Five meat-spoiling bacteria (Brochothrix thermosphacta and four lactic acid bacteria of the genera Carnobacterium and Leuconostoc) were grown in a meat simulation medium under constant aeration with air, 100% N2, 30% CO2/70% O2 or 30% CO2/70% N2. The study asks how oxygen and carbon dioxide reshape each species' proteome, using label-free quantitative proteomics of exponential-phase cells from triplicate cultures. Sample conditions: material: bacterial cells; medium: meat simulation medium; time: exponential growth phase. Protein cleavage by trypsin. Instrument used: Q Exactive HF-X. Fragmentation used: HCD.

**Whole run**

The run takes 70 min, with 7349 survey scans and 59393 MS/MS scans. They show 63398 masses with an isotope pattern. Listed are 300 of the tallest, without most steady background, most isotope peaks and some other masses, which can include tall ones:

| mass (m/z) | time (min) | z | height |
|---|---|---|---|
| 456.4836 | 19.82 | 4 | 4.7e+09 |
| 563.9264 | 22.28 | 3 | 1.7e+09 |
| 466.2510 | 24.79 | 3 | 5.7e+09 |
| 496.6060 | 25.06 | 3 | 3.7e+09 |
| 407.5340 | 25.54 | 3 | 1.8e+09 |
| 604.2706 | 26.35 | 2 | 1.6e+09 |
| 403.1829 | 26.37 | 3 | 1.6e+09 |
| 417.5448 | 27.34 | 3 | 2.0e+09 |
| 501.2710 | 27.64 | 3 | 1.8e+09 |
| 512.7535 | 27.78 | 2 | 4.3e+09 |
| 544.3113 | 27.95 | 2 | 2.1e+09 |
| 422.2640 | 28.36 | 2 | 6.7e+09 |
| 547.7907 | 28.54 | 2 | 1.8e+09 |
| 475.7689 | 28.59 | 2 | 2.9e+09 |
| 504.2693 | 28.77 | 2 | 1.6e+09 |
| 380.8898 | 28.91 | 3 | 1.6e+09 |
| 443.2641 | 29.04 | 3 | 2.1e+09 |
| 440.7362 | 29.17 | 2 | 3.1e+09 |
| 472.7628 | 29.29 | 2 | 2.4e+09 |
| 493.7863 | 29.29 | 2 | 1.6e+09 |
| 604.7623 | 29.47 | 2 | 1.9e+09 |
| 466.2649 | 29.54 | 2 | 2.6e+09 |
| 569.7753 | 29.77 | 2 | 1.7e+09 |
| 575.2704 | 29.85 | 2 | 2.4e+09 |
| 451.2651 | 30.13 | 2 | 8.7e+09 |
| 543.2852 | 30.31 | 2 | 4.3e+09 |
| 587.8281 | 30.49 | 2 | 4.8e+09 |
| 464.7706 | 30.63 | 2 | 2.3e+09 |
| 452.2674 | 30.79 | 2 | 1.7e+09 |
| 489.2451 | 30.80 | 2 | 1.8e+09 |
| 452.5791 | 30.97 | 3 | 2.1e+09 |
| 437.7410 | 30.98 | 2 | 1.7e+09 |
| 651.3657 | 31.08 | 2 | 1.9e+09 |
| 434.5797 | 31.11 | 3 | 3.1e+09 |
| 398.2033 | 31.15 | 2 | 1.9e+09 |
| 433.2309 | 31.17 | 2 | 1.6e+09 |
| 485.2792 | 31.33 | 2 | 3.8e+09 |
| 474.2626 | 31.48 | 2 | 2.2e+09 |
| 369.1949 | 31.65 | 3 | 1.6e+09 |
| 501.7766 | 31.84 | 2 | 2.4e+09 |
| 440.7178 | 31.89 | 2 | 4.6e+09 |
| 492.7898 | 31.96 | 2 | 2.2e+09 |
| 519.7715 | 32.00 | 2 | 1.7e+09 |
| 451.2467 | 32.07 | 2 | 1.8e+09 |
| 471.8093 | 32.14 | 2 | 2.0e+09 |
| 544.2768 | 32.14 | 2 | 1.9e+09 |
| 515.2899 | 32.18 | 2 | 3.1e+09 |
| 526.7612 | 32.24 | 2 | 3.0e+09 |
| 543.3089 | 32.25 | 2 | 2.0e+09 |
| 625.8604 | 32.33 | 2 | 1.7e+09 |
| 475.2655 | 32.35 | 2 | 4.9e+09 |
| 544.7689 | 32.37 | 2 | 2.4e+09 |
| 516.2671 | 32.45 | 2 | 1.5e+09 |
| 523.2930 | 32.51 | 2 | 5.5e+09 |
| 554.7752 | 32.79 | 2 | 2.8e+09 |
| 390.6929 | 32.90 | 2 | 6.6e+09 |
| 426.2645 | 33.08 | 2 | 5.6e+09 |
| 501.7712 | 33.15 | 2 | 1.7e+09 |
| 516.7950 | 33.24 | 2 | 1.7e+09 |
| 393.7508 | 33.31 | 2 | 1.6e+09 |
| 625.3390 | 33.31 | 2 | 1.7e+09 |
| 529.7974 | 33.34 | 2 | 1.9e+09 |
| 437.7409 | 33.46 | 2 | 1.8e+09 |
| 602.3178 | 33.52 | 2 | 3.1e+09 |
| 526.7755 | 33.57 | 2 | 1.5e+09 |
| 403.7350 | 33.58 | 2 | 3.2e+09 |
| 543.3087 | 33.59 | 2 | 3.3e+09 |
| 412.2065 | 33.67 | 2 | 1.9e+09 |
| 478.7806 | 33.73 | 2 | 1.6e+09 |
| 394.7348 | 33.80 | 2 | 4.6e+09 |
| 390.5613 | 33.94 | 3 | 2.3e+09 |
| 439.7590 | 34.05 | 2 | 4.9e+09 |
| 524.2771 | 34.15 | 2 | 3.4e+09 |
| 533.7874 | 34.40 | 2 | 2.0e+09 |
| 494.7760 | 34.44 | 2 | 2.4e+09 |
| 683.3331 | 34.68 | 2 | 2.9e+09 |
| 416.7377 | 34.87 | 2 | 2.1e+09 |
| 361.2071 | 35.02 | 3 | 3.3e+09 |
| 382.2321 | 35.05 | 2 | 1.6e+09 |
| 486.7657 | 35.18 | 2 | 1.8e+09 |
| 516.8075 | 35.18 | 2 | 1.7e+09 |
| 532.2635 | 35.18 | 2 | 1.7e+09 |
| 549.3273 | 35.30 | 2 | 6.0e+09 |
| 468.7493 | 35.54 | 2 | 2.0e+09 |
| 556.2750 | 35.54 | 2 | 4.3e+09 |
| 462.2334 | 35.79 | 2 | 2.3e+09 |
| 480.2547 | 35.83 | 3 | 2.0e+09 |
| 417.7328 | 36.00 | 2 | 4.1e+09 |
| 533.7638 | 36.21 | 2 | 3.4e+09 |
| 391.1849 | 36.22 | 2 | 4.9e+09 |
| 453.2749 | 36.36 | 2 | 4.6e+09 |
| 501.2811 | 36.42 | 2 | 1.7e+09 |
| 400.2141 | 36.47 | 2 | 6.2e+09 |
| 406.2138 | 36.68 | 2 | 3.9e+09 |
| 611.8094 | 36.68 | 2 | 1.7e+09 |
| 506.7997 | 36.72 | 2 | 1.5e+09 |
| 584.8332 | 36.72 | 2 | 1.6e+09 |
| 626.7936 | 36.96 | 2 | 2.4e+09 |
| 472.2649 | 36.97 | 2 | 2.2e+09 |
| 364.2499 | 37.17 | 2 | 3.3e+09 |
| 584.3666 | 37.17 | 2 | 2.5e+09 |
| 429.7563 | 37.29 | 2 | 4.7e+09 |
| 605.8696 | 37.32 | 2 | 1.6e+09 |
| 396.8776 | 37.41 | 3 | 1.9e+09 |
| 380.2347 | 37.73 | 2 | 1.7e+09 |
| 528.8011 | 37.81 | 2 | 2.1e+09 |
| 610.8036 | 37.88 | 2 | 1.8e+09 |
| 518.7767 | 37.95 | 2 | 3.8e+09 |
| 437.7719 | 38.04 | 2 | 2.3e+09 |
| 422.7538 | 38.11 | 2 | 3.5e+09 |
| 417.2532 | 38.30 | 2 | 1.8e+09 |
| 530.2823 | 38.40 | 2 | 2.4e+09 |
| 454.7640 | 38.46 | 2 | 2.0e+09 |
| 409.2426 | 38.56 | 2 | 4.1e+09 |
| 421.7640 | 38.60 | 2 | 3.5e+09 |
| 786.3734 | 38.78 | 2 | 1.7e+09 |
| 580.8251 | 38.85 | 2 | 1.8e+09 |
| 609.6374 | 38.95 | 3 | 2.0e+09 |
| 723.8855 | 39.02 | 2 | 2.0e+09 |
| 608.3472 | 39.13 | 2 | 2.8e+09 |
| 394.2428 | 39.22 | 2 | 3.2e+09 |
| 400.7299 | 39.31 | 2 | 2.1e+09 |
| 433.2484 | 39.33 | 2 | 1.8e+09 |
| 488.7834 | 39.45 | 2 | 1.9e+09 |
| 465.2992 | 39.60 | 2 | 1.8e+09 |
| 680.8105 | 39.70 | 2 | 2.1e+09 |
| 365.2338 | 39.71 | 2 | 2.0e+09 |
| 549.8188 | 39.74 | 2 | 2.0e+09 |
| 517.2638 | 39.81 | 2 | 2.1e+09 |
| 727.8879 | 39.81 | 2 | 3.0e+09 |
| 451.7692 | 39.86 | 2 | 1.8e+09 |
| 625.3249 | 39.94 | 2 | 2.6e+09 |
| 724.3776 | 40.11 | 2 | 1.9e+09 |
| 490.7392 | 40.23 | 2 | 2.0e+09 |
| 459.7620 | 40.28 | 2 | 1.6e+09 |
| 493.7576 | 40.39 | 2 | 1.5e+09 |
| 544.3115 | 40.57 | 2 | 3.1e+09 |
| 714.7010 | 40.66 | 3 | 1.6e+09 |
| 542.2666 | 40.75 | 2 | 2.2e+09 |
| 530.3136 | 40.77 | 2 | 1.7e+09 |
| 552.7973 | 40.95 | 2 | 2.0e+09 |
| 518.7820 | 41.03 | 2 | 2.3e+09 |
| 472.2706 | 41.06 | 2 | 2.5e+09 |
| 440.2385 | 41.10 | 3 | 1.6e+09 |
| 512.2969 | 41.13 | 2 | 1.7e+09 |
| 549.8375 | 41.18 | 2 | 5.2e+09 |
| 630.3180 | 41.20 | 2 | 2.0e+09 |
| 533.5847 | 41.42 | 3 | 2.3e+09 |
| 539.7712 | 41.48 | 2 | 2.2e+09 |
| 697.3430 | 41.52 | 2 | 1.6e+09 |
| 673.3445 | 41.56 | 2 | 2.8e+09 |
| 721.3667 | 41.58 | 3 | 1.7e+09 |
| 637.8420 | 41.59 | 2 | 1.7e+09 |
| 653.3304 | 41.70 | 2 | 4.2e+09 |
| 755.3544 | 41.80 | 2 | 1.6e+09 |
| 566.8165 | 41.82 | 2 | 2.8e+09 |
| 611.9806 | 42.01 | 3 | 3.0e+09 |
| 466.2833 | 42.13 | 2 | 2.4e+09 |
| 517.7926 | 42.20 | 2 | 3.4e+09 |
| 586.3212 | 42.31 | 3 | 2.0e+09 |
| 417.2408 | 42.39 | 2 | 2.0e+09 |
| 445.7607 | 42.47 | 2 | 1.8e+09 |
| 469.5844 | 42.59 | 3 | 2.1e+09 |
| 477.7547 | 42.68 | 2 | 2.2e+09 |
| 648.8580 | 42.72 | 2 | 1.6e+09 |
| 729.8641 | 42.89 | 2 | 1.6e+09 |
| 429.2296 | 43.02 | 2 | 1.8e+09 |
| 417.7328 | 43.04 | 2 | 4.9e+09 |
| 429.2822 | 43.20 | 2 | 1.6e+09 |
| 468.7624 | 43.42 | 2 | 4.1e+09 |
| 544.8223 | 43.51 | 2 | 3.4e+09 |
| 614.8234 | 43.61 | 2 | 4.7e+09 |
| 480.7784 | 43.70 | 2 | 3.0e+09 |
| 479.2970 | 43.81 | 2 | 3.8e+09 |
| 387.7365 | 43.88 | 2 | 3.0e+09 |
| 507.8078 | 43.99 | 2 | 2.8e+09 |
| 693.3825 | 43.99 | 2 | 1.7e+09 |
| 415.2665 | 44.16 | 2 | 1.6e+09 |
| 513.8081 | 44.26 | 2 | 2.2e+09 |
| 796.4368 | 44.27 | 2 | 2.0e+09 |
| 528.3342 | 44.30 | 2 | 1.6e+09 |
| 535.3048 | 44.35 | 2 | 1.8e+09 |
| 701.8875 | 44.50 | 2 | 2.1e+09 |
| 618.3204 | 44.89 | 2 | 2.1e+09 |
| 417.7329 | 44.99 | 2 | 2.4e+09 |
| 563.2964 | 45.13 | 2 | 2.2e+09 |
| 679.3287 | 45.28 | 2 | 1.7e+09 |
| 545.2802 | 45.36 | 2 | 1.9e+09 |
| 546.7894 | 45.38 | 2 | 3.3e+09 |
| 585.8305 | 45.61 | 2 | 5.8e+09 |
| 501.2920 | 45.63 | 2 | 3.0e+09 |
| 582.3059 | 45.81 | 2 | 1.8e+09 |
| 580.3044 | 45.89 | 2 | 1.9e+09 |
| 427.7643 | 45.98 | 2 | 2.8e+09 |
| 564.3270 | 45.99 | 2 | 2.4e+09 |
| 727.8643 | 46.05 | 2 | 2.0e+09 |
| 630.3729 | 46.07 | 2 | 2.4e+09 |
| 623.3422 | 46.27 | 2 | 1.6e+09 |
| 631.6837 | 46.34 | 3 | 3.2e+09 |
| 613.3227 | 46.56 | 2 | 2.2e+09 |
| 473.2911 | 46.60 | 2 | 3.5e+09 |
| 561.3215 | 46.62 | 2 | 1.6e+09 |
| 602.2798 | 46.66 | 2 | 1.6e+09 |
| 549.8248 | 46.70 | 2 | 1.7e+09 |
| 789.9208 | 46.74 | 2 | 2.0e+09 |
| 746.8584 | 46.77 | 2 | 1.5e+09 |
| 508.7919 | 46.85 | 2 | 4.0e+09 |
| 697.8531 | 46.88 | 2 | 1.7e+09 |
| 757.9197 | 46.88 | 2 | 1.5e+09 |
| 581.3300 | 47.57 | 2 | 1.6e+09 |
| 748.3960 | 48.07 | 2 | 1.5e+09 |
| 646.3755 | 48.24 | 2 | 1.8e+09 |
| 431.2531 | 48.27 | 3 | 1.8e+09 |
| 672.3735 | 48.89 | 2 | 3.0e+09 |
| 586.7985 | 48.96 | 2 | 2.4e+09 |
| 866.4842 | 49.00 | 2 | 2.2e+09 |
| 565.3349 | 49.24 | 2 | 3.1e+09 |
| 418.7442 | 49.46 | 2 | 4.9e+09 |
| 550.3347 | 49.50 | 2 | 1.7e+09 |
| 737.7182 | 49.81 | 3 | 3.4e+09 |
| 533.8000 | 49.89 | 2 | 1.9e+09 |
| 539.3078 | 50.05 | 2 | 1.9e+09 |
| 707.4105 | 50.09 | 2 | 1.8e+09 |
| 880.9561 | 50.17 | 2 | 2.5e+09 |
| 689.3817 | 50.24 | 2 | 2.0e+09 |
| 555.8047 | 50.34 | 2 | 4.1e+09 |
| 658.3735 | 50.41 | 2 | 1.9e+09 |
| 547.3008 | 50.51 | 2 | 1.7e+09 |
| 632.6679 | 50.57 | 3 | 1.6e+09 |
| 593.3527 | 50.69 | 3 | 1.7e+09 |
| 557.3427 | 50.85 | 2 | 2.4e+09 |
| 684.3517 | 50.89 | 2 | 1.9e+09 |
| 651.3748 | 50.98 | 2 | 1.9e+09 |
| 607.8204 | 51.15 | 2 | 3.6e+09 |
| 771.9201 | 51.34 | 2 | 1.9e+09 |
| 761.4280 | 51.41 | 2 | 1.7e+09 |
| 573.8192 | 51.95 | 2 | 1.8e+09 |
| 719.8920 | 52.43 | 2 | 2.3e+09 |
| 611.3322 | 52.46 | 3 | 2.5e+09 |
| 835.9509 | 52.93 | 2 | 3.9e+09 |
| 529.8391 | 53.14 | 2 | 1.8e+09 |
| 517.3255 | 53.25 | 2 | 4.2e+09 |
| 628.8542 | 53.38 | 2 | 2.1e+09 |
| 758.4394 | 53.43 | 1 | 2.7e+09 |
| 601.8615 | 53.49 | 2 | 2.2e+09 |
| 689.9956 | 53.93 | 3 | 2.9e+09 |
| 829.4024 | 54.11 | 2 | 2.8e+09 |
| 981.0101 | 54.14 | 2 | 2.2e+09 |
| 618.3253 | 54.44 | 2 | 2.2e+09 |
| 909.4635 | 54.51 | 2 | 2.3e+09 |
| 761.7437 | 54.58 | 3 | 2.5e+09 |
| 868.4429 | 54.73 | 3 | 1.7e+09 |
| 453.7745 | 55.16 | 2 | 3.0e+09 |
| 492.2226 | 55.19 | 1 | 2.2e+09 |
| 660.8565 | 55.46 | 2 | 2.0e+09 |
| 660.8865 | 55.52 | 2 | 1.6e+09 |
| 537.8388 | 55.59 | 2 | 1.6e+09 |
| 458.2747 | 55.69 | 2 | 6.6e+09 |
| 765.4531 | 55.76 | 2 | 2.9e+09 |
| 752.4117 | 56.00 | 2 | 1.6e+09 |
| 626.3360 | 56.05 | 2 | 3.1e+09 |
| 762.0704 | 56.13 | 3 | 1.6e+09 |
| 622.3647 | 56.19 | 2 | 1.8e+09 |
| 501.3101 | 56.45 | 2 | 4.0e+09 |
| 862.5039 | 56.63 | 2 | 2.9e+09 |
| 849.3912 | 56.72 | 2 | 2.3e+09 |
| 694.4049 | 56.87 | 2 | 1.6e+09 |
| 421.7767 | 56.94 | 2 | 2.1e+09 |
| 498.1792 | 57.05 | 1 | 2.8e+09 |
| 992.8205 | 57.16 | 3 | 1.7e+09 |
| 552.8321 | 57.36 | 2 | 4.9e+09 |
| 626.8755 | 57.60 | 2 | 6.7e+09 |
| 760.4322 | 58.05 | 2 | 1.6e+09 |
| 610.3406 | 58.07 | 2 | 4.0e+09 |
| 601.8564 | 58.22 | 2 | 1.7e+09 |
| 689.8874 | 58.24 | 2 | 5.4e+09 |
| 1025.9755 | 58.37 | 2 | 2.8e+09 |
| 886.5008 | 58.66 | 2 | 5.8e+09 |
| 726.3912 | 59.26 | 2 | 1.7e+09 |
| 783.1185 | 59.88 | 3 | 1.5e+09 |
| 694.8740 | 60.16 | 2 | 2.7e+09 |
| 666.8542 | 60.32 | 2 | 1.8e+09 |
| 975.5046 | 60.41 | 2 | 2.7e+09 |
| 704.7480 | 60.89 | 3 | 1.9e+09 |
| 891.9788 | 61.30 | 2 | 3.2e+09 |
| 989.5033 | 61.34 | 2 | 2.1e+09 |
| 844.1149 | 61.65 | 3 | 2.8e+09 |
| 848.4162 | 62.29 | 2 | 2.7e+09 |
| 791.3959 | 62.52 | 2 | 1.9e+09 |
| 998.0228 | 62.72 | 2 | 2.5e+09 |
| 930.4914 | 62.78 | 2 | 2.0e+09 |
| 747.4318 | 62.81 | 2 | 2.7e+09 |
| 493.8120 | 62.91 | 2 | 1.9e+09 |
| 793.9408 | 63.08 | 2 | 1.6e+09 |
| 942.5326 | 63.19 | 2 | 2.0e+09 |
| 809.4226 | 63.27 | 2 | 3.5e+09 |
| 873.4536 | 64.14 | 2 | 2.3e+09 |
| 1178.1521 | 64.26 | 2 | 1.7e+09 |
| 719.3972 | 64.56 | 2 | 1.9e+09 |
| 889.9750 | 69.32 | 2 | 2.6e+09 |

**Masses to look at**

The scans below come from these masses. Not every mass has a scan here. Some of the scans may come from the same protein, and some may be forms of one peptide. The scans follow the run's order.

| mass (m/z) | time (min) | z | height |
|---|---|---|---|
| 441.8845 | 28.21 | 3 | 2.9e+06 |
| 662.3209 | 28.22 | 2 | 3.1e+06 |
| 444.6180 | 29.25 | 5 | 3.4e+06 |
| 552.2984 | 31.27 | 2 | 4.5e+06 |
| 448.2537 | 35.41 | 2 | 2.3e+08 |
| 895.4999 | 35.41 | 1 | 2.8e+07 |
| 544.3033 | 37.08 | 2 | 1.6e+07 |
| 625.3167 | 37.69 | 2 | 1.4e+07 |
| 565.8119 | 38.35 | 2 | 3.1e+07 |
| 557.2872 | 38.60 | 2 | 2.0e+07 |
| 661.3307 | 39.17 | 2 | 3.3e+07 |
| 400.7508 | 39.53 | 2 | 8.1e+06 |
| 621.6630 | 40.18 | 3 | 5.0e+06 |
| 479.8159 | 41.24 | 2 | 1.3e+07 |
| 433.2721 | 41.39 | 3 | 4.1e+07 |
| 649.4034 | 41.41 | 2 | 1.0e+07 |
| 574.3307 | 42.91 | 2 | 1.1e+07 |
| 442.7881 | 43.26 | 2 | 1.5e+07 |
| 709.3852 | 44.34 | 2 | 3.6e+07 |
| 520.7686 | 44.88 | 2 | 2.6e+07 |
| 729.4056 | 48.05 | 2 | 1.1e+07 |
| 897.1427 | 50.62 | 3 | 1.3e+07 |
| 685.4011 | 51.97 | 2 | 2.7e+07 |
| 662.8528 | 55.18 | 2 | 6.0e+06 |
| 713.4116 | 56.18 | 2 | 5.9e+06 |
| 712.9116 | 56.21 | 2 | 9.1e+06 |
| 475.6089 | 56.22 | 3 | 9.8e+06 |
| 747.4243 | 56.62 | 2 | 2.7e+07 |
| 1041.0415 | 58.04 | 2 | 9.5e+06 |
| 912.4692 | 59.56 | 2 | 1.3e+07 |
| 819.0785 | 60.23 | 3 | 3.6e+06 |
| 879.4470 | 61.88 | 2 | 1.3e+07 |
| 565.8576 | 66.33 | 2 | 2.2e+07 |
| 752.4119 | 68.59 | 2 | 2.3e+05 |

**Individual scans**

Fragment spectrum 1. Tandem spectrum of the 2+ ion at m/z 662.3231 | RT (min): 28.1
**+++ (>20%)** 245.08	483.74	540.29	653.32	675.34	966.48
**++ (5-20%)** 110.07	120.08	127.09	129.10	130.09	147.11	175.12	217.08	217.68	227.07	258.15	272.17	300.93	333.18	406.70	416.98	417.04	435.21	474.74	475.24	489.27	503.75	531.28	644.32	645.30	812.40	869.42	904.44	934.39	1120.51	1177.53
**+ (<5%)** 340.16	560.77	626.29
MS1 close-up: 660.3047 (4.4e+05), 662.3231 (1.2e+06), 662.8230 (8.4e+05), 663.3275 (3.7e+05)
Sequence: EDLPGHGEGVGEK [confident]
Explained peaks: imm. H (110.07), y1-H2O+ (129.10), y1-NH3+ (130.09), y1+ (147.11), a2+ (217.08), b2-H2O+ (227.07), b2+ (245.08), y2-H2O+ (258.15), y3+ (333.18), b3-H2O+ (340.16), y8++ (406.70), y9++ (435.21), y10-H2O++ (474.74), y10++ (483.74), y5+ (489.27), y11-H2O++ (531.28), y11++ (540.29), precursor-H2O++ (653.32), y7+ (675.34), y8+ (812.40), y9+ (869.42), y10+ (966.48), b12+ (1177.53)

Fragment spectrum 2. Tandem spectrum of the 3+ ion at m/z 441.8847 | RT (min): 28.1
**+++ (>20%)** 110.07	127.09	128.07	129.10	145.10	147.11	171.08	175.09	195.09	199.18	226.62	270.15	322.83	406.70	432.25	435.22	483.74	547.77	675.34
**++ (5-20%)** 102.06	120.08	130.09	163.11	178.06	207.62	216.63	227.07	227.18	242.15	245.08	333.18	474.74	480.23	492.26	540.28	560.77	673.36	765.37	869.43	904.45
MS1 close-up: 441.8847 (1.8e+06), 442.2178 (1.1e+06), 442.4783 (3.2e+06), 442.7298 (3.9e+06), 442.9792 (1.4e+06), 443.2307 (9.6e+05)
The same neutral mass as scan 1, in a different charge state and at about the same time. Shared peaks include that scan's y1+, y3+, y7+, y8++, y9+, y9++, y10++ and y11++.
Sequence: EDLPGHGEGVGEK [confident]
Explained peaks: a1+ (102.06), imm. H (110.07), y1-H2O+ (129.10), y1-NH3+ (130.09), y1+ (147.11), int(GH) (195.09), y4-H2O++ (207.62), y4++ (216.63), b2-H2O+ (227.07), b2+ (245.08), y10+++ (322.83), y3+ (333.18), y8++ (406.70), y4+ (432.25), y9++ (435.22), y10-H2O++ (474.74), y10++ (483.74), y11++ (540.28), y7+ (675.34), y9+ (869.43)

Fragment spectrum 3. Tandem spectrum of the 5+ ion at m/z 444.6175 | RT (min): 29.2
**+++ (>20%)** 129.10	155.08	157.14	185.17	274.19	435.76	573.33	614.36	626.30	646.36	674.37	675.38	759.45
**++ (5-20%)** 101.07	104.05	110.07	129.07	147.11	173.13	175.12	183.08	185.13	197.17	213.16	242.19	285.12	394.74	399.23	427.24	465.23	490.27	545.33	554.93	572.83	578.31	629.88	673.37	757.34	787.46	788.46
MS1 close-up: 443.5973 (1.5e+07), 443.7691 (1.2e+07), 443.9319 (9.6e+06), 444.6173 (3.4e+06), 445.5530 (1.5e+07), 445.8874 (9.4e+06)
Sequence: unknown

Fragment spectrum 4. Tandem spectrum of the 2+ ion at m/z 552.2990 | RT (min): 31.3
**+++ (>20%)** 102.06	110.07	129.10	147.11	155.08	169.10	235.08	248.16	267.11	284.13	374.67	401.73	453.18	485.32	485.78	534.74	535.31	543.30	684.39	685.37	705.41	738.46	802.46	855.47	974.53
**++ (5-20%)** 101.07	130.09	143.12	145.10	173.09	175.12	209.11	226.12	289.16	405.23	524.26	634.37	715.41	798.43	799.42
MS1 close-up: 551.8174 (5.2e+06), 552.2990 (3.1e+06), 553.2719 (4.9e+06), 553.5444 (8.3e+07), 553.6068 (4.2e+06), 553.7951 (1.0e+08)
Sequence: ATEPAVVM(+15.99)AAK [confident]
Explained peaks: imm. E (102.06), y1-H2O+ (129.10), y1-NH3+ (130.09), a2+ (145.10), y1+ (147.11), b2-H2O+ (155.08), b2+ (173.09), b3-H2O+ (284.13), y8++ (401.73), y6+ (634.37), y7+ (705.41), y8-CH4SO+ (738.46), y8+ (802.46)

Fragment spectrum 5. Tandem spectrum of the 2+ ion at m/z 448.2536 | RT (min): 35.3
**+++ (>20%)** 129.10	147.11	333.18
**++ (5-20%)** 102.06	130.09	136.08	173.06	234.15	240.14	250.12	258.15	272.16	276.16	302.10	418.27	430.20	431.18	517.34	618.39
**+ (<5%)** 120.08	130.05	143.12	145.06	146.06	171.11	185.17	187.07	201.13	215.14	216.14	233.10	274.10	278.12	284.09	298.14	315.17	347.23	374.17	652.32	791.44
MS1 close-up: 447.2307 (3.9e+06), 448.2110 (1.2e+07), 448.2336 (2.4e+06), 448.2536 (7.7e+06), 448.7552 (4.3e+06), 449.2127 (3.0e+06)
Sequence: NYTVALSK [confident]
Explained peaks: y1-H2O+ (129.10), y1-NH3+ (130.09), imm. Y (136.08), y1+ (147.11), y4-NH3++ (201.13), y2-H2O+ (216.14), y2+ (234.15), a2+ (250.12), int(TVA) (272.16), b2+ (278.12), y3+ (347.23), y4+ (418.27), y5+ (517.34), y6+ (618.39)

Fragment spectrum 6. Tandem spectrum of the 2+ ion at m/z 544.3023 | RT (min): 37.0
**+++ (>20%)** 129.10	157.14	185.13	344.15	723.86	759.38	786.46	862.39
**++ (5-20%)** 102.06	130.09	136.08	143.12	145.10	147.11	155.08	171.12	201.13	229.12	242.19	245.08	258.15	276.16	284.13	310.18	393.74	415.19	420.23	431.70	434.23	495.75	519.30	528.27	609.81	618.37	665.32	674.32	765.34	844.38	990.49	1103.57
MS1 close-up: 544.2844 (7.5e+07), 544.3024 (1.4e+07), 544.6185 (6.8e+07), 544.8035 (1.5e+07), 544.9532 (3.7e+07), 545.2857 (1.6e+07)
Relative to scan 4, this peptide measures about 15.99 Da lighter. Recurring here: that scan's y1+. Moved by the same mass, divided by the ion's charge: that scan's y6+ to 618.37, y8+ to 786.46, y8++ to 393.74.
Sequence: ATEPAVVMAAK [confident]
Explained peaks: imm. E (102.06), y1-H2O+ (129.10), y1-NH3+ (130.09), a2+ (145.10), y1+ (147.11), b2-H2O+ (155.08), y2-NH3+ (201.13), b3-H2O+ (284.13), y8++ (393.74), y4+ (420.23), y5+ (519.30), y6+ (618.37), y8+ (786.46)
Likely also present: IAVEDLKPSEDSAEK, charge 3, m/z 544.28; its peaks: b2+ (185.13), y2+ (276.16), y4+ (434.23), b5+ (528.27), y7+ (765.34), y8+ (862.39), y9+ (990.49), y10+ (1103.57)

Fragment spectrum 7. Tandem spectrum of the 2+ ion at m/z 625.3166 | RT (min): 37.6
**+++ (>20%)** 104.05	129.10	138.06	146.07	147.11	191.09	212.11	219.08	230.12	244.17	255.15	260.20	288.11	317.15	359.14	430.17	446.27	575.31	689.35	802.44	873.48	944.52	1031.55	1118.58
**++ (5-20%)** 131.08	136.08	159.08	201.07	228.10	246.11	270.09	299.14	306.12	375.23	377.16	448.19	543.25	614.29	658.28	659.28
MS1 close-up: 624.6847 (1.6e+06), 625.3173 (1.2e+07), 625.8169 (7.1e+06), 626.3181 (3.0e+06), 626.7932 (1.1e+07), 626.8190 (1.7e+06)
Sequence: MSSAAINEADLK [confident]
Explained peaks: imm. M (104.05), y1-H2O+ (129.10), int(SA-CO) (131.08), y1+ (147.11), int(SA) (159.08), a2+ (191.09), b2-H2O+ (201.07), int(SAA-H2O) (212.11), b2+ (219.08), int(SSA-H2O) (228.10), int(SAA) (230.12), int(SSA) (246.11), y2+ (260.20), b3-H2O+ (288.11), b3+ (306.12), int(SSAA) (317.15), b4-H2O+ (359.14), y3+ (375.23), y4+ (446.27), b5+ (448.19), y5+ (575.31), y6+ (689.35), y7+ (802.44), y8+ (873.48), y9+ (944.52), y10+ (1031.55), y11+ (1118.58)

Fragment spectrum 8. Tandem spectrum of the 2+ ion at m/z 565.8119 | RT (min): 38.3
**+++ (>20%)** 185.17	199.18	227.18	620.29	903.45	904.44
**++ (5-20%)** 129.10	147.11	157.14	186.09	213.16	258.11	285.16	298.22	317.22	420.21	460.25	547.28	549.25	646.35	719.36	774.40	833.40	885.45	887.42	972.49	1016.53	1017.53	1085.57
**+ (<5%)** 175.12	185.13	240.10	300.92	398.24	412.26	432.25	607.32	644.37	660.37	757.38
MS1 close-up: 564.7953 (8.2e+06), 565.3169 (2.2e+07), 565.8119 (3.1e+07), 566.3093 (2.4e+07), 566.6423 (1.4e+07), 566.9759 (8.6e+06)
Sequence: IIANVAEGGMR [confident]
Explained peaks: int(IA-CO) (157.14), y1+ (175.12), int(IA) (185.13), int(AN) (186.09), a2+ (199.18), b2+ (227.18), int(AEG-H2O) (240.10), int(AEG) (258.11), int(ANV) (285.16), b3+ (298.22), int(IANV) (398.24), b4+ (412.26), y4+ (420.21), y5+ (549.25), y6+ (620.29), y7+ (719.36), y8+ (833.40), y9-NH3+ (887.42), y9+ (904.44), y10+ (1017.53)
Likely also present: IIEQVDDGIK, charge 2, m/z 565.32; its peaks: y1+ (147.11), y3+ (317.22), y4+ (432.25), y5+ (547.28), y6+ (646.35), y8+ (903.45), y9+ (1016.53)

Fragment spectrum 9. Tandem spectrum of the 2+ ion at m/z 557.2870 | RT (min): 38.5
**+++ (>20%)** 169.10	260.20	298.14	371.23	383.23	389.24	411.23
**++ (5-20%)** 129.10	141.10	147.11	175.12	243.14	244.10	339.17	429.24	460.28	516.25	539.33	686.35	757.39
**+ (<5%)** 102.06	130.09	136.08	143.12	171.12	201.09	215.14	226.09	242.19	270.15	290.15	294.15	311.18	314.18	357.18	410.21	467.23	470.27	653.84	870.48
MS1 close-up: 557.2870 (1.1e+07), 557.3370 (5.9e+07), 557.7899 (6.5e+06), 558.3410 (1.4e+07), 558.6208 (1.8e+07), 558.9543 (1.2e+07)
Sequence: ENLAGLPEDR [confident]
Explained peaks: a1+ (102.06), y1+ (175.12), b2-H2O+ (226.09), b2+ (244.10), y2+ (290.15), b3-H2O+ (339.17), b3+ (357.18), b4-H2O+ (410.21), b5-H2O+ (467.23), y4+ (516.25), y6+ (686.35), y7+ (757.39), y8+ (870.48)

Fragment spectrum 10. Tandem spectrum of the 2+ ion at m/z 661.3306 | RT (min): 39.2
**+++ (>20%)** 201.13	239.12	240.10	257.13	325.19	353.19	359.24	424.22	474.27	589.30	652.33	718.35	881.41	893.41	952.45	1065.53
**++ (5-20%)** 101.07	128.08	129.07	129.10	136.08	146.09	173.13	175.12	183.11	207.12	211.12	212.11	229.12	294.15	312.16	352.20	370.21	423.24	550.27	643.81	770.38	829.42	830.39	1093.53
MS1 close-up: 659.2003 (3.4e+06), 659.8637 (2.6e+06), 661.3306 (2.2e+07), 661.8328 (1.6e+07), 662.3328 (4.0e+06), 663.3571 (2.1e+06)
Sequence: QQIAYEDDALR [confident]
Explained peaks: a1+ (101.07), imm. Y (136.08), y1+ (175.12), b2-H2O+ (239.12), b2-NH3+ (240.10), b2+ (257.13), b3-H2O+ (352.20), b3-NH3+ (353.19), y3+ (359.24), b3+ (370.21), b4-H2O+ (423.24), b4-NH3+ (424.22), y4+ (474.27), y5+ (589.30), precursor-H2O++ (652.33), y6+ (718.35), y7+ (881.41), y8+ (952.45), y9+ (1065.53)

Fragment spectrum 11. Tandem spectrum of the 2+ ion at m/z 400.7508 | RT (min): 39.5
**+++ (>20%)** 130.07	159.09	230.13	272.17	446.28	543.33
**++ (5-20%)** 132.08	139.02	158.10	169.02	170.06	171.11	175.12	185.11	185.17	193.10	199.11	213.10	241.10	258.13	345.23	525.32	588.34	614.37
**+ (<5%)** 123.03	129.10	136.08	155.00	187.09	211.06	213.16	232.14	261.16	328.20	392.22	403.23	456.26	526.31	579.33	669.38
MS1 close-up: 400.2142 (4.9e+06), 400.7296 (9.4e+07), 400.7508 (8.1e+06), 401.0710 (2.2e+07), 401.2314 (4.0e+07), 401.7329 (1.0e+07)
Sequence: LVDVLNK [leaning]
Explained peaks: a2+ (185.17), b2+ (213.16), y2+ (261.16), y5+ (588.34), y6-H2O+ (669.38)

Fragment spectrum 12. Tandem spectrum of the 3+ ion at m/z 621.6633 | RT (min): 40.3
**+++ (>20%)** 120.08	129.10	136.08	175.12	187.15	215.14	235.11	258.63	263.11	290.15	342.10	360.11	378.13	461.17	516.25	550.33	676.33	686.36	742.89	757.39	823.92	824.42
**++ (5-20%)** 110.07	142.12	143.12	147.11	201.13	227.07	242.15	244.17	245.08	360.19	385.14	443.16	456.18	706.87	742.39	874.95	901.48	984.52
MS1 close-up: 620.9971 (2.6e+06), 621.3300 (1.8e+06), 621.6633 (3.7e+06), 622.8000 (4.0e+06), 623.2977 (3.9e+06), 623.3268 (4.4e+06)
Sequence: LTYAGNKENLAGLPEDR with an M+2 precursor [confident]
Explained peaks: imm. Y (136.08), y1+ (175.12), a2+ (187.15), b2+ (215.14), int(ED-H2O) (227.07), int(YA) (235.11), int(LAG) (242.15), int(ED) (245.08), y4++ (258.63), y2+ (290.15), b3-H2O+ (360.19), y4+ (516.25), y6+ (686.36), y13++ (706.87), y14++ (742.39), y14++ isotope (742.89), y7+ (757.39), y15++ (823.92), y15++ isotope (824.42), y9+ (984.52)

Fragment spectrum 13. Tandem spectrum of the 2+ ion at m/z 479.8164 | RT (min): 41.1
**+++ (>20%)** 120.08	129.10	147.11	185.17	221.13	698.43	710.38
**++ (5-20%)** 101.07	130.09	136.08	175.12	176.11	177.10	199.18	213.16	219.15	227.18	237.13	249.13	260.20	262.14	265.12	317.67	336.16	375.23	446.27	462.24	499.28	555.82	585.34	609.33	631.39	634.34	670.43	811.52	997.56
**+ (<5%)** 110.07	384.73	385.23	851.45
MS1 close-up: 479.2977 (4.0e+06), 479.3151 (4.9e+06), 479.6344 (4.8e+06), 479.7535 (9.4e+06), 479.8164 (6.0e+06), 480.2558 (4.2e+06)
Sequence: RIDSLIIK with an M+1 precursor [confident]
Explained peaks: y1-H2O+ (129.10), y1-NH3+ (130.09), y1+ (147.11), y2+ (260.20), b3+ (385.23), b5+ (585.34), a6+ (670.43), b6+ (698.43), b7+ (811.52)

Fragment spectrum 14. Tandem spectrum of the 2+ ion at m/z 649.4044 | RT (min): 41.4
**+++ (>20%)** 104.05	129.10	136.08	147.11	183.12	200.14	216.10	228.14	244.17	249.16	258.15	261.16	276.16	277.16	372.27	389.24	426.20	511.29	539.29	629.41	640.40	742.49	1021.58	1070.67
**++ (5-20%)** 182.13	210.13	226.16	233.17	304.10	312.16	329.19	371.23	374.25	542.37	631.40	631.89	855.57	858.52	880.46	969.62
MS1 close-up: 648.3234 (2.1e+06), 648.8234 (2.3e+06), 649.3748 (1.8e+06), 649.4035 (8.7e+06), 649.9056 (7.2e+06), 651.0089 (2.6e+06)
Sequence: QVTNIISGIKPK [confident]
Explained peaks: y1-H2O+ (129.10), y1+ (147.11), a2+ (200.14), b2-H2O+ (210.13), int(TN) (216.10), y2-H2O+ (226.16), b2+ (228.14), y2+ (244.17), int(ISG) (258.15), b3-NH3+ (312.16), b3+ (329.19), int(IISG) (371.23), y3+ (372.27), b4-NH3+ (426.20), b5-NH3+ (539.29), y5+ (542.37), y6+ (629.41), precursor-H2O++ (640.40), y7+ (742.49), y8+ (855.57), y9+ (969.62), y10+ (1070.67)

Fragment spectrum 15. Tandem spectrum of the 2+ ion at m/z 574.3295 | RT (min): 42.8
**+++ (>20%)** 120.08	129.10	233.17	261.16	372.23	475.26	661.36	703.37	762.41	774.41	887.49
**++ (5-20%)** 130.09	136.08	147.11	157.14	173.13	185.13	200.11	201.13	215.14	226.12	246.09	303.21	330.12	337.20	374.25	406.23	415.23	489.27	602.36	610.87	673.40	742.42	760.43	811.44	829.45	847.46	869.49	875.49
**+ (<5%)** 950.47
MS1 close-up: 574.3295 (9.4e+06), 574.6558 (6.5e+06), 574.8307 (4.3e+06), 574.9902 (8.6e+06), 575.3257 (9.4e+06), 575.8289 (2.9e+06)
Sequence: FILATTEPQK [confident]
Explained peaks: imm. F (120.08), y1-H2O+ (129.10), y1-NH3+ (130.09), y1+ (147.11), int(LA-CO) (157.14), int(LA) (185.13), int(PQ) (226.12), a2+ (233.17), b2+ (261.16), y3+ (372.23), b3+ (374.25), y6+ (703.37), y7+ (774.41), y8-H2O+ (869.49), y8+ (887.49)
Likely also present: KATSTLASSITSVGDGVK, charge 3, m/z 574.66; its peaks: y3+ (303.21), y5+ (475.26), b5+ (489.27), b6+ (602.36), y7+ (661.36), b7+ (673.40), b8+ (760.43), y8+ (762.41), b9+ (847.46), y9+ (875.49)

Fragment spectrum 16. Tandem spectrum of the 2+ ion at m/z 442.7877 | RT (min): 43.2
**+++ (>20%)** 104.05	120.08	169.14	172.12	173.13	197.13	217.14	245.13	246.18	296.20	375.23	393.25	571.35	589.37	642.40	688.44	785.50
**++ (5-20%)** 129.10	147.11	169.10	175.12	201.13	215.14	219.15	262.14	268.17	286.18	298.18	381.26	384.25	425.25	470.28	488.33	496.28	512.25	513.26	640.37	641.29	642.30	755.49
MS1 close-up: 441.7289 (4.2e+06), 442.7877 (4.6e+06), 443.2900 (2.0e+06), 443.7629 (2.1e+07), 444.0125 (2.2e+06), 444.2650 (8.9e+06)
Sequence: VPVTILSR [confident]
Explained peaks: a2+ (169.14), int(VT-CO) (173.13), y1+ (175.12), b2+ (197.13), int(VT) (201.13), int(TI) (215.14), b3+ (296.20), int(PVT) (298.18), y7-H2O++ (384.25), y7++ (393.25), y4+ (488.33), y5+ (589.37), y6+ (688.44), y7+ (785.50)

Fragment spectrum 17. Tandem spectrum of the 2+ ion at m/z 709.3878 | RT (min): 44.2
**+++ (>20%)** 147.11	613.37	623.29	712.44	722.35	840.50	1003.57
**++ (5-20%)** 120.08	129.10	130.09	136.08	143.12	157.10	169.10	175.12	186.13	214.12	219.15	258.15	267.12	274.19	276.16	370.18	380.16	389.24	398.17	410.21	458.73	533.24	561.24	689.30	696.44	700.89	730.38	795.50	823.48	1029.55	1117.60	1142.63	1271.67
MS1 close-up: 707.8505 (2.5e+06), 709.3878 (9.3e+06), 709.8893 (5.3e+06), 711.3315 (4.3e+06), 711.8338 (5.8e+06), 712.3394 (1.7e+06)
Sequence: unknown

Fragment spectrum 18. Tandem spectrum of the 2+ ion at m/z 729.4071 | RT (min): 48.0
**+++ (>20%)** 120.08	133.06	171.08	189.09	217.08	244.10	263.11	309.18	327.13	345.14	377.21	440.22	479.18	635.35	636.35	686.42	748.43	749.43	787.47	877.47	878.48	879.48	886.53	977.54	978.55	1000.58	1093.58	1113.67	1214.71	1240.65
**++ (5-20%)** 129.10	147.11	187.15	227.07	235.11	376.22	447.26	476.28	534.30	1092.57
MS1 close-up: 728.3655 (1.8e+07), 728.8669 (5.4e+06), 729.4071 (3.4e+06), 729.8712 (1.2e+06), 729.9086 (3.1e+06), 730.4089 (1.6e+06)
Sequence: DQTINVTPLVTEK [confident]
Explained peaks: y1-H2O+ (129.10), y1+ (147.11), b2-NH3+ (227.07), b2+ (244.10), b3-H2O+ (327.13), b3+ (345.14), y3+ (377.21), b4-H2O+ (440.22), y4+ (476.28), y6+ (686.42), y7+ (787.47), y8+ (886.53), y9+ (1000.58), y10+ (1113.67), y11+ (1214.71)
Likely also present: TDFDVELTSAGTAK, charge 2, m/z 727.86; its peaks: b2+ (217.08), y4+ (376.22), y5+ (447.26), b4+ (479.18), y7+ (635.35), y8+ (748.43), y9+ (877.47)

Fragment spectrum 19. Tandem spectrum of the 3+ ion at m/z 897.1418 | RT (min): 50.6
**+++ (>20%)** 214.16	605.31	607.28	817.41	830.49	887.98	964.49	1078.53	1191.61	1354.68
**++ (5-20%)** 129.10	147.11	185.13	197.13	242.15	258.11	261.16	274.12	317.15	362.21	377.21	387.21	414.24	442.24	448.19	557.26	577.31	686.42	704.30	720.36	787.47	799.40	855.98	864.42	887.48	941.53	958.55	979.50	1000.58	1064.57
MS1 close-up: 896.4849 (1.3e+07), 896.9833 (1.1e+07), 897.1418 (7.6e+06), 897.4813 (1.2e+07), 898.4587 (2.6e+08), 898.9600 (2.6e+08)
Sequence: MSSAAINEADLKDQTINVTPLVTEK with an M+1 precursor [fairly confident]
Explained peaks: y1-H2O+ (129.10), y1+ (147.11), y3+ (377.21), b5+ (448.19), y6+ (686.42), y7+ (787.47), y9+ (1000.58), y19++ (1064.57)

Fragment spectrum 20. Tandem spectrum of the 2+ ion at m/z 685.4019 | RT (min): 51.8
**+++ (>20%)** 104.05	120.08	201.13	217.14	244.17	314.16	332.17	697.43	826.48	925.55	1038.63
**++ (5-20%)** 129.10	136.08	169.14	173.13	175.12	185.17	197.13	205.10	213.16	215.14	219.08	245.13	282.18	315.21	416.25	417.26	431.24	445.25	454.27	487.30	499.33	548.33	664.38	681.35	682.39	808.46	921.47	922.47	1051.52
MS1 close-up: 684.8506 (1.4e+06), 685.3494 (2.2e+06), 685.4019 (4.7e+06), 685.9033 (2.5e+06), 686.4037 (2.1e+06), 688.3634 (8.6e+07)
Sequence: LSMIVEPIATAPK [confident]
Explained peaks: imm. M (104.05), y1-H2O+ (129.10), a2+ (173.13), int(IV-CO) (185.17), b2+ (201.13), int(IV) (213.16), int(MI-CO) (217.14), int(SM) (219.08), y2+ (244.17), int(MI) (245.13), int(PIA) (282.18), b3-H2O+ (314.16), y3+ (315.21), b3+ (332.17), y4+ (416.25), a4+ (417.26), int(SMIV) (431.24), b4+ (445.25), y9-H2O++ (454.27), y5+ (487.30), y7+ (697.43), y8-H2O+ (808.46), y8+ (826.48), y9+ (925.55), y10+ (1038.63)

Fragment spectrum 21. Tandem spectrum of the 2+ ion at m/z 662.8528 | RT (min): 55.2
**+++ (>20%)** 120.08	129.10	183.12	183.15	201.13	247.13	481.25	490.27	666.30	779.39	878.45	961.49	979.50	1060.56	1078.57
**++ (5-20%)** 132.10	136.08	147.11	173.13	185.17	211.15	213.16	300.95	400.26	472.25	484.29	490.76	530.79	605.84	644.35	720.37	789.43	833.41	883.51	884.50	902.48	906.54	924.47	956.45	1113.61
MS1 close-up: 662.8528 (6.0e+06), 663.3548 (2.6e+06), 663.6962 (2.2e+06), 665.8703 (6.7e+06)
Sequence: KMFGSDIVTVID [fairly confident]
Explained peaks: imm. F (120.08), int(VT-CO) (173.13), int(VT-H2O) (183.12), int(IV-CO) (185.17), int(VT) (201.13), int(IV) (213.16), y2+ (247.13), b9-H2O++ (481.25), b10-H2O++ (530.79), b6+ (666.30), b7+ (779.39), b8+ (878.45), b9-H2O+ (961.49), b9+ (979.50), b10-H2O+ (1060.56), b10+ (1078.57)

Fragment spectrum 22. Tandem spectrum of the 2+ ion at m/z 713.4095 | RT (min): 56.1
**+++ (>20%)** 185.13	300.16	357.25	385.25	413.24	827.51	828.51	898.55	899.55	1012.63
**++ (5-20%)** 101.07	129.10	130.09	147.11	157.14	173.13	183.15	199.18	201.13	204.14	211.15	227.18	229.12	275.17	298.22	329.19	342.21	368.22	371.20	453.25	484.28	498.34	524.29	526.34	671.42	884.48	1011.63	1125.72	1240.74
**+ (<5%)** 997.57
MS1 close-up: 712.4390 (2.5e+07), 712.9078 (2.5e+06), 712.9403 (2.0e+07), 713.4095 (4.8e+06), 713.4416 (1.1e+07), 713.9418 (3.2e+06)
Sequence: SLQVLHDILMAGK with an M+1 precursor [fairly confident]
Explained peaks: imm. Q (101.07), y1-H2O+ (129.10), y1-NH3+ (130.09), y1+ (147.11), a2+ (173.13), b2+ (201.13), y2+ (204.14), y3+ (275.17), b3+ (329.19), y8+ (884.48), y9+ (997.57)

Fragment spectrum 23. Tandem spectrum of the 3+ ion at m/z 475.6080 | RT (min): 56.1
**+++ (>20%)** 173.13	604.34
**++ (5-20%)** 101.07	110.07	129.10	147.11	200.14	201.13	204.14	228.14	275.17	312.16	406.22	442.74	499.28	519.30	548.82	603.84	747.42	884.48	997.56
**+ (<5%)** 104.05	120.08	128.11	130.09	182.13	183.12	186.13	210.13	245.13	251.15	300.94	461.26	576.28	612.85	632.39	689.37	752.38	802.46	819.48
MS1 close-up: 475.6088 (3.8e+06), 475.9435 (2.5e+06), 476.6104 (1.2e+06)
Sequence: SLQVLHDILMAGK [confident]
Explained peaks: imm. Q (101.07), imm. M (104.05), imm. H (110.07), y1-H2O+ (129.10), y1-NH3+ (130.09), y1+ (147.11), a2+ (173.13), b2-H2O+ (183.12), y2-H2O+ (186.13), int(QV-CO) (200.14), b2+ (201.13), y2+ (204.14), int(QV) (228.14), int(LM) (245.13), int(LH) (251.15), y3+ (275.17), b3-NH3+ (312.16), y4+ (406.22), y8++ (442.74), y9++ (499.28), y5+ (519.30), y10++ (548.82), y11-H2O++ (603.84), y11-NH3++ (604.34), y11++ (612.85), y6+ (632.39), y7+ (747.42), y8+ (884.48), y9+ (997.56)

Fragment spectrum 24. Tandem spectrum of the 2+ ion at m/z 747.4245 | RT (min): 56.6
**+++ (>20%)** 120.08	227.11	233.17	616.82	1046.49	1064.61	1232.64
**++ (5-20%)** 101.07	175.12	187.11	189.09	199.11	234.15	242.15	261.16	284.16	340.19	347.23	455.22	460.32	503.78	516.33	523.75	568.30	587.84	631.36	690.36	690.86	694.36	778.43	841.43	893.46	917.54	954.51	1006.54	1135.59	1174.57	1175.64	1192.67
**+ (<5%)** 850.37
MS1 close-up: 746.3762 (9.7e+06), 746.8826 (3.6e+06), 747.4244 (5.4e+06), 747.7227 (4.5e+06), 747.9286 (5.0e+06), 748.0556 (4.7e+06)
Sequence: STIQFSELQLLSK [confident]
Explained peaks: imm. Q (101.07), imm. F (120.08), b2+ (189.09), y2+ (234.15), b3-H2O+ (284.16), y3+ (347.23), y4+ (460.32), y10-H2O++ (587.84), y8+ (917.54), y9+ (1064.61), y10-NH3+ (1175.64), y10+ (1192.67)

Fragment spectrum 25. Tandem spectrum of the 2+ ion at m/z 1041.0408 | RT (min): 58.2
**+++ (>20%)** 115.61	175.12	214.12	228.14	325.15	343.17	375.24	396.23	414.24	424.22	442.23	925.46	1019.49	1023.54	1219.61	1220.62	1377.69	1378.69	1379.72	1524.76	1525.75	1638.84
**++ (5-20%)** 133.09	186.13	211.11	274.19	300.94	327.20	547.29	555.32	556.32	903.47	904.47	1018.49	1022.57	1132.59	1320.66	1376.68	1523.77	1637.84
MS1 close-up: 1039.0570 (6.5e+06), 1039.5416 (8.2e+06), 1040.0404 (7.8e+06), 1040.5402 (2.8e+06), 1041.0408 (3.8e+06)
Sequence: none found

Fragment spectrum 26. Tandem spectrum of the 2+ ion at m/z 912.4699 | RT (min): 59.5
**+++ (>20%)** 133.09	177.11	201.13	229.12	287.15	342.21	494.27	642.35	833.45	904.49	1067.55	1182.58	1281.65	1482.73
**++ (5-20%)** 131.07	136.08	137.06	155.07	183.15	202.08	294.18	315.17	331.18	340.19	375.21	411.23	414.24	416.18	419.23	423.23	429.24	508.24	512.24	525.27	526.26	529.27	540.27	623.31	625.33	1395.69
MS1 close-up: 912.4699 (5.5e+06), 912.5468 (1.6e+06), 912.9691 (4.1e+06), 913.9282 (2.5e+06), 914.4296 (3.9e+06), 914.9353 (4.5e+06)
Sequence: DILSNVDYAPIEAEFK [confident]
Explained peaks: imm. Y (136.08), a2+ (201.13), int(SN) (202.08), b2+ (229.12), y2+ (294.18), int(LSN) (315.17), int(PIE) (340.19), b3+ (342.21), b4-H2O+ (411.23), int(LSNV) (414.24), int(SNVD) (416.18), y3+ (423.23), b4+ (429.24), y4+ (494.27), b5-H2O+ (525.27), b5-NH3+ (526.26), int(PIEAE) (540.27), y5+ (623.31), b6-NH3+ (625.33), b6+ (642.35), y7+ (833.45), y8+ (904.49), y9+ (1067.55), y10+ (1182.58), y11+ (1281.65), y12+ (1395.69), y13+ (1482.73)

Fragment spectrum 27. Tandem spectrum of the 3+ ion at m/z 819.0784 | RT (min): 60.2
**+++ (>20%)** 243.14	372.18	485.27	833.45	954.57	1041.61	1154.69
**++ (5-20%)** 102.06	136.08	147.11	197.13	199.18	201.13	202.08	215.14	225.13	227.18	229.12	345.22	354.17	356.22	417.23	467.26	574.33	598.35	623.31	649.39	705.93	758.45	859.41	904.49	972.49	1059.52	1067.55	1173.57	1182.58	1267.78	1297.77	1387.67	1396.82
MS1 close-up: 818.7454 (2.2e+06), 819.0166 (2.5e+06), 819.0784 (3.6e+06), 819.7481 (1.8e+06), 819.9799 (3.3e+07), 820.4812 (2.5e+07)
Sequence: VEDMRDILSNVDYAPIEAEFK with an M+1 precursor [confident]
Explained peaks: imm. E (102.06), imm. Y (136.08), y1+ (147.11), a2+ (201.13), b2+ (229.12), y7++ (417.23), y5+ (623.31), y7+ (833.45), b7+ (859.41), y8+ (904.49), b8+ (972.49), b9+ (1059.52), y9+ (1067.55), b10+ (1173.57), y10+ (1182.58), b12+ (1387.67)

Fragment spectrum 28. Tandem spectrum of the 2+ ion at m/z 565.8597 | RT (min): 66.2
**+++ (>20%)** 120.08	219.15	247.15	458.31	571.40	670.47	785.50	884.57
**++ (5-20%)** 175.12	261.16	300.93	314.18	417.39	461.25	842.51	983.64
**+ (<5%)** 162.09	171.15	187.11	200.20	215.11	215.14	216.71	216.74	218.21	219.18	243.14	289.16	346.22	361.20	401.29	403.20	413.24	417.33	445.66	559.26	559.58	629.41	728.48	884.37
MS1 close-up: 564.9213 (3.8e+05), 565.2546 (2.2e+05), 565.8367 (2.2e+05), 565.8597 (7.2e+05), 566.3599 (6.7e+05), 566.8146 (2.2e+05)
Sequence: FVVDVLGLLR [confident]
Explained peaks: imm. F (120.08), y1+ (175.12), int(VD-CO) (187.11), int(VD) (215.11), a2+ (219.15), b2+ (247.15), int(VVD) (314.18), b3+ (346.22), y3+ (401.29), int(VVDV) (413.24), y4+ (458.31), b4+ (461.25), y5+ (571.40), y6+ (670.47), y7+ (785.50), y8+ (884.57), y9+ (983.64)

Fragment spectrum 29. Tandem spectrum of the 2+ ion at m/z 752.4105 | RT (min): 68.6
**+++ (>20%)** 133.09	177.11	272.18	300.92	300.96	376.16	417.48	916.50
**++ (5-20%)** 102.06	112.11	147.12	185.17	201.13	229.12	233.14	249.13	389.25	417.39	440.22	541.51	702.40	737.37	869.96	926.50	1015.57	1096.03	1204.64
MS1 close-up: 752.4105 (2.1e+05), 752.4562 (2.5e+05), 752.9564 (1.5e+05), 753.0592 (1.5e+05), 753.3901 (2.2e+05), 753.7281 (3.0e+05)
Sequence: DIM(+15.99)LVDVAEELIK [fairly confident]
Explained peaks: imm. E (102.06), y1+ (147.12), a2+ (201.13), b2+ (229.12), b3+ (376.16), y6+ (702.40), y8+ (916.50), y9+ (1015.57)

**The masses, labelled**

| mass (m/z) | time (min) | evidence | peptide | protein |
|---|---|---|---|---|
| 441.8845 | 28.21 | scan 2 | EDLPGHGEGVGEK | dTDP-glucose 4,6-dehydratase (A0ABM9V1U4) |
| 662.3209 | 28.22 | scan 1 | EDLPGHGEGVGEK | dTDP-glucose 4,6-dehydratase (A0ABM9V1U4) |
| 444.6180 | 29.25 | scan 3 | no label | - |
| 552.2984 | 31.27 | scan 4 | ATEPAVVM(+15.99)AAK | dnaX |
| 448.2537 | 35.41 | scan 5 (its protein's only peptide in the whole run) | NYTVALSK | rpmG (rests on one peptide) |
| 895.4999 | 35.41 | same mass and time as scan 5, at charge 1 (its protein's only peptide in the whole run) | NYTVALSK | rpmG (rests on one peptide) |
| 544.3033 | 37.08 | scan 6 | ATEPAVVMAAK | dnaX |
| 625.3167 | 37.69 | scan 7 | MSSAAINEADLK | dnaX |
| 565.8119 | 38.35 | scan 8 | IIANVAEGGMR | dnaX |
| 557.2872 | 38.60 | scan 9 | ENLAGLPEDR | dTDP-glucose 4,6-dehydratase (A0ABM9V1U4) |
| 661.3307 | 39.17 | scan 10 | QQIAYEDDALR | dnaX |
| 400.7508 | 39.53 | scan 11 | LVDVLNK (uncertain) | dnaX, if the peptide is right |
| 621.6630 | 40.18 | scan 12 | LTYAGNKENLAGLPEDR with an M+2 precursor | dTDP-glucose 4,6-dehydratase (A0ABM9V1U4) |
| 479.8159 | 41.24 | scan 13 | RIDSLIIK with an M+1 precursor | dnaX |
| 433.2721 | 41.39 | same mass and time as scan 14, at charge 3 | QVTNIISGIKPK | dTDP-glucose 4,6-dehydratase (A0ABM9V1U4) |
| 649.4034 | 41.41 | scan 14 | QVTNIISGIKPK | dTDP-glucose 4,6-dehydratase (A0ABM9V1U4) |
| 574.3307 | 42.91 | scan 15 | FILATTEPQK | dnaX |
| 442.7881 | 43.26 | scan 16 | VPVTILSR | dnaX |
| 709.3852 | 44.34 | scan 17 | no label | - |
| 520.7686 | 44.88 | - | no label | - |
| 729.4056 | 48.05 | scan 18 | DQTINVTPLVTEK | dnaX |
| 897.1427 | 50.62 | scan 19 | MSSAAINEADLKDQTINVTPLVTEK with an M+1 precursor | dnaX |
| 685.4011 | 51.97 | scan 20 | LSMIVEPIATAPK | dnaX |
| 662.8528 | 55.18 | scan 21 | KMFGSDIVTVID | dnaX |
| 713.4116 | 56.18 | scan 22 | SLQVLHDILMAGK with an M+1 precursor | dnaX |
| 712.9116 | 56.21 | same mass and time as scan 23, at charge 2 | SLQVLHDILMAGK | dnaX |
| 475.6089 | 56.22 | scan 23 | SLQVLHDILMAGK | dnaX |
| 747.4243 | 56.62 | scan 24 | STIQFSELQLLSK | dnaX |
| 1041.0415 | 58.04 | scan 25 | no label | - |
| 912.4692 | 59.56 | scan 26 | DILSNVDYAPIEAEFK | dnaX |
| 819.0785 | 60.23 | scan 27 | VEDMRDILSNVDYAPIEAEFK with an M+1 precursor | dnaX |
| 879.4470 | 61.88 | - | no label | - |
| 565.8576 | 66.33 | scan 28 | FVVDVLGLLR | dnaX |
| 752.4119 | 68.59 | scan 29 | DIM(+15.99)LVDVAEELIK | dnaX |

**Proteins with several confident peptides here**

- Scans 1, 2, 9, 12 and 14: 4 peptides of dTDP-glucose 4,6-dehydratase (C122C_0402, A0ABM9V1U4). These scans cover residues 39-55, 136-148 and 205-216 of its 345 residues.
- Scans 4, 6, 7, 8, 10, 13, 15, 16, 18, 19, 20, 21, 22, 23, 24, 26, 27, 28 and 29: 17 peptides of DNA-directed DNA polymerase (dnaX, A0A9Q3SW55). These scans cover residues 88-108, 139-156, 164-171, 181-202, 251-263, 268-303, 341-353, 381-405 and 581-603 of its 603 residues. Scan 11 may belong here too.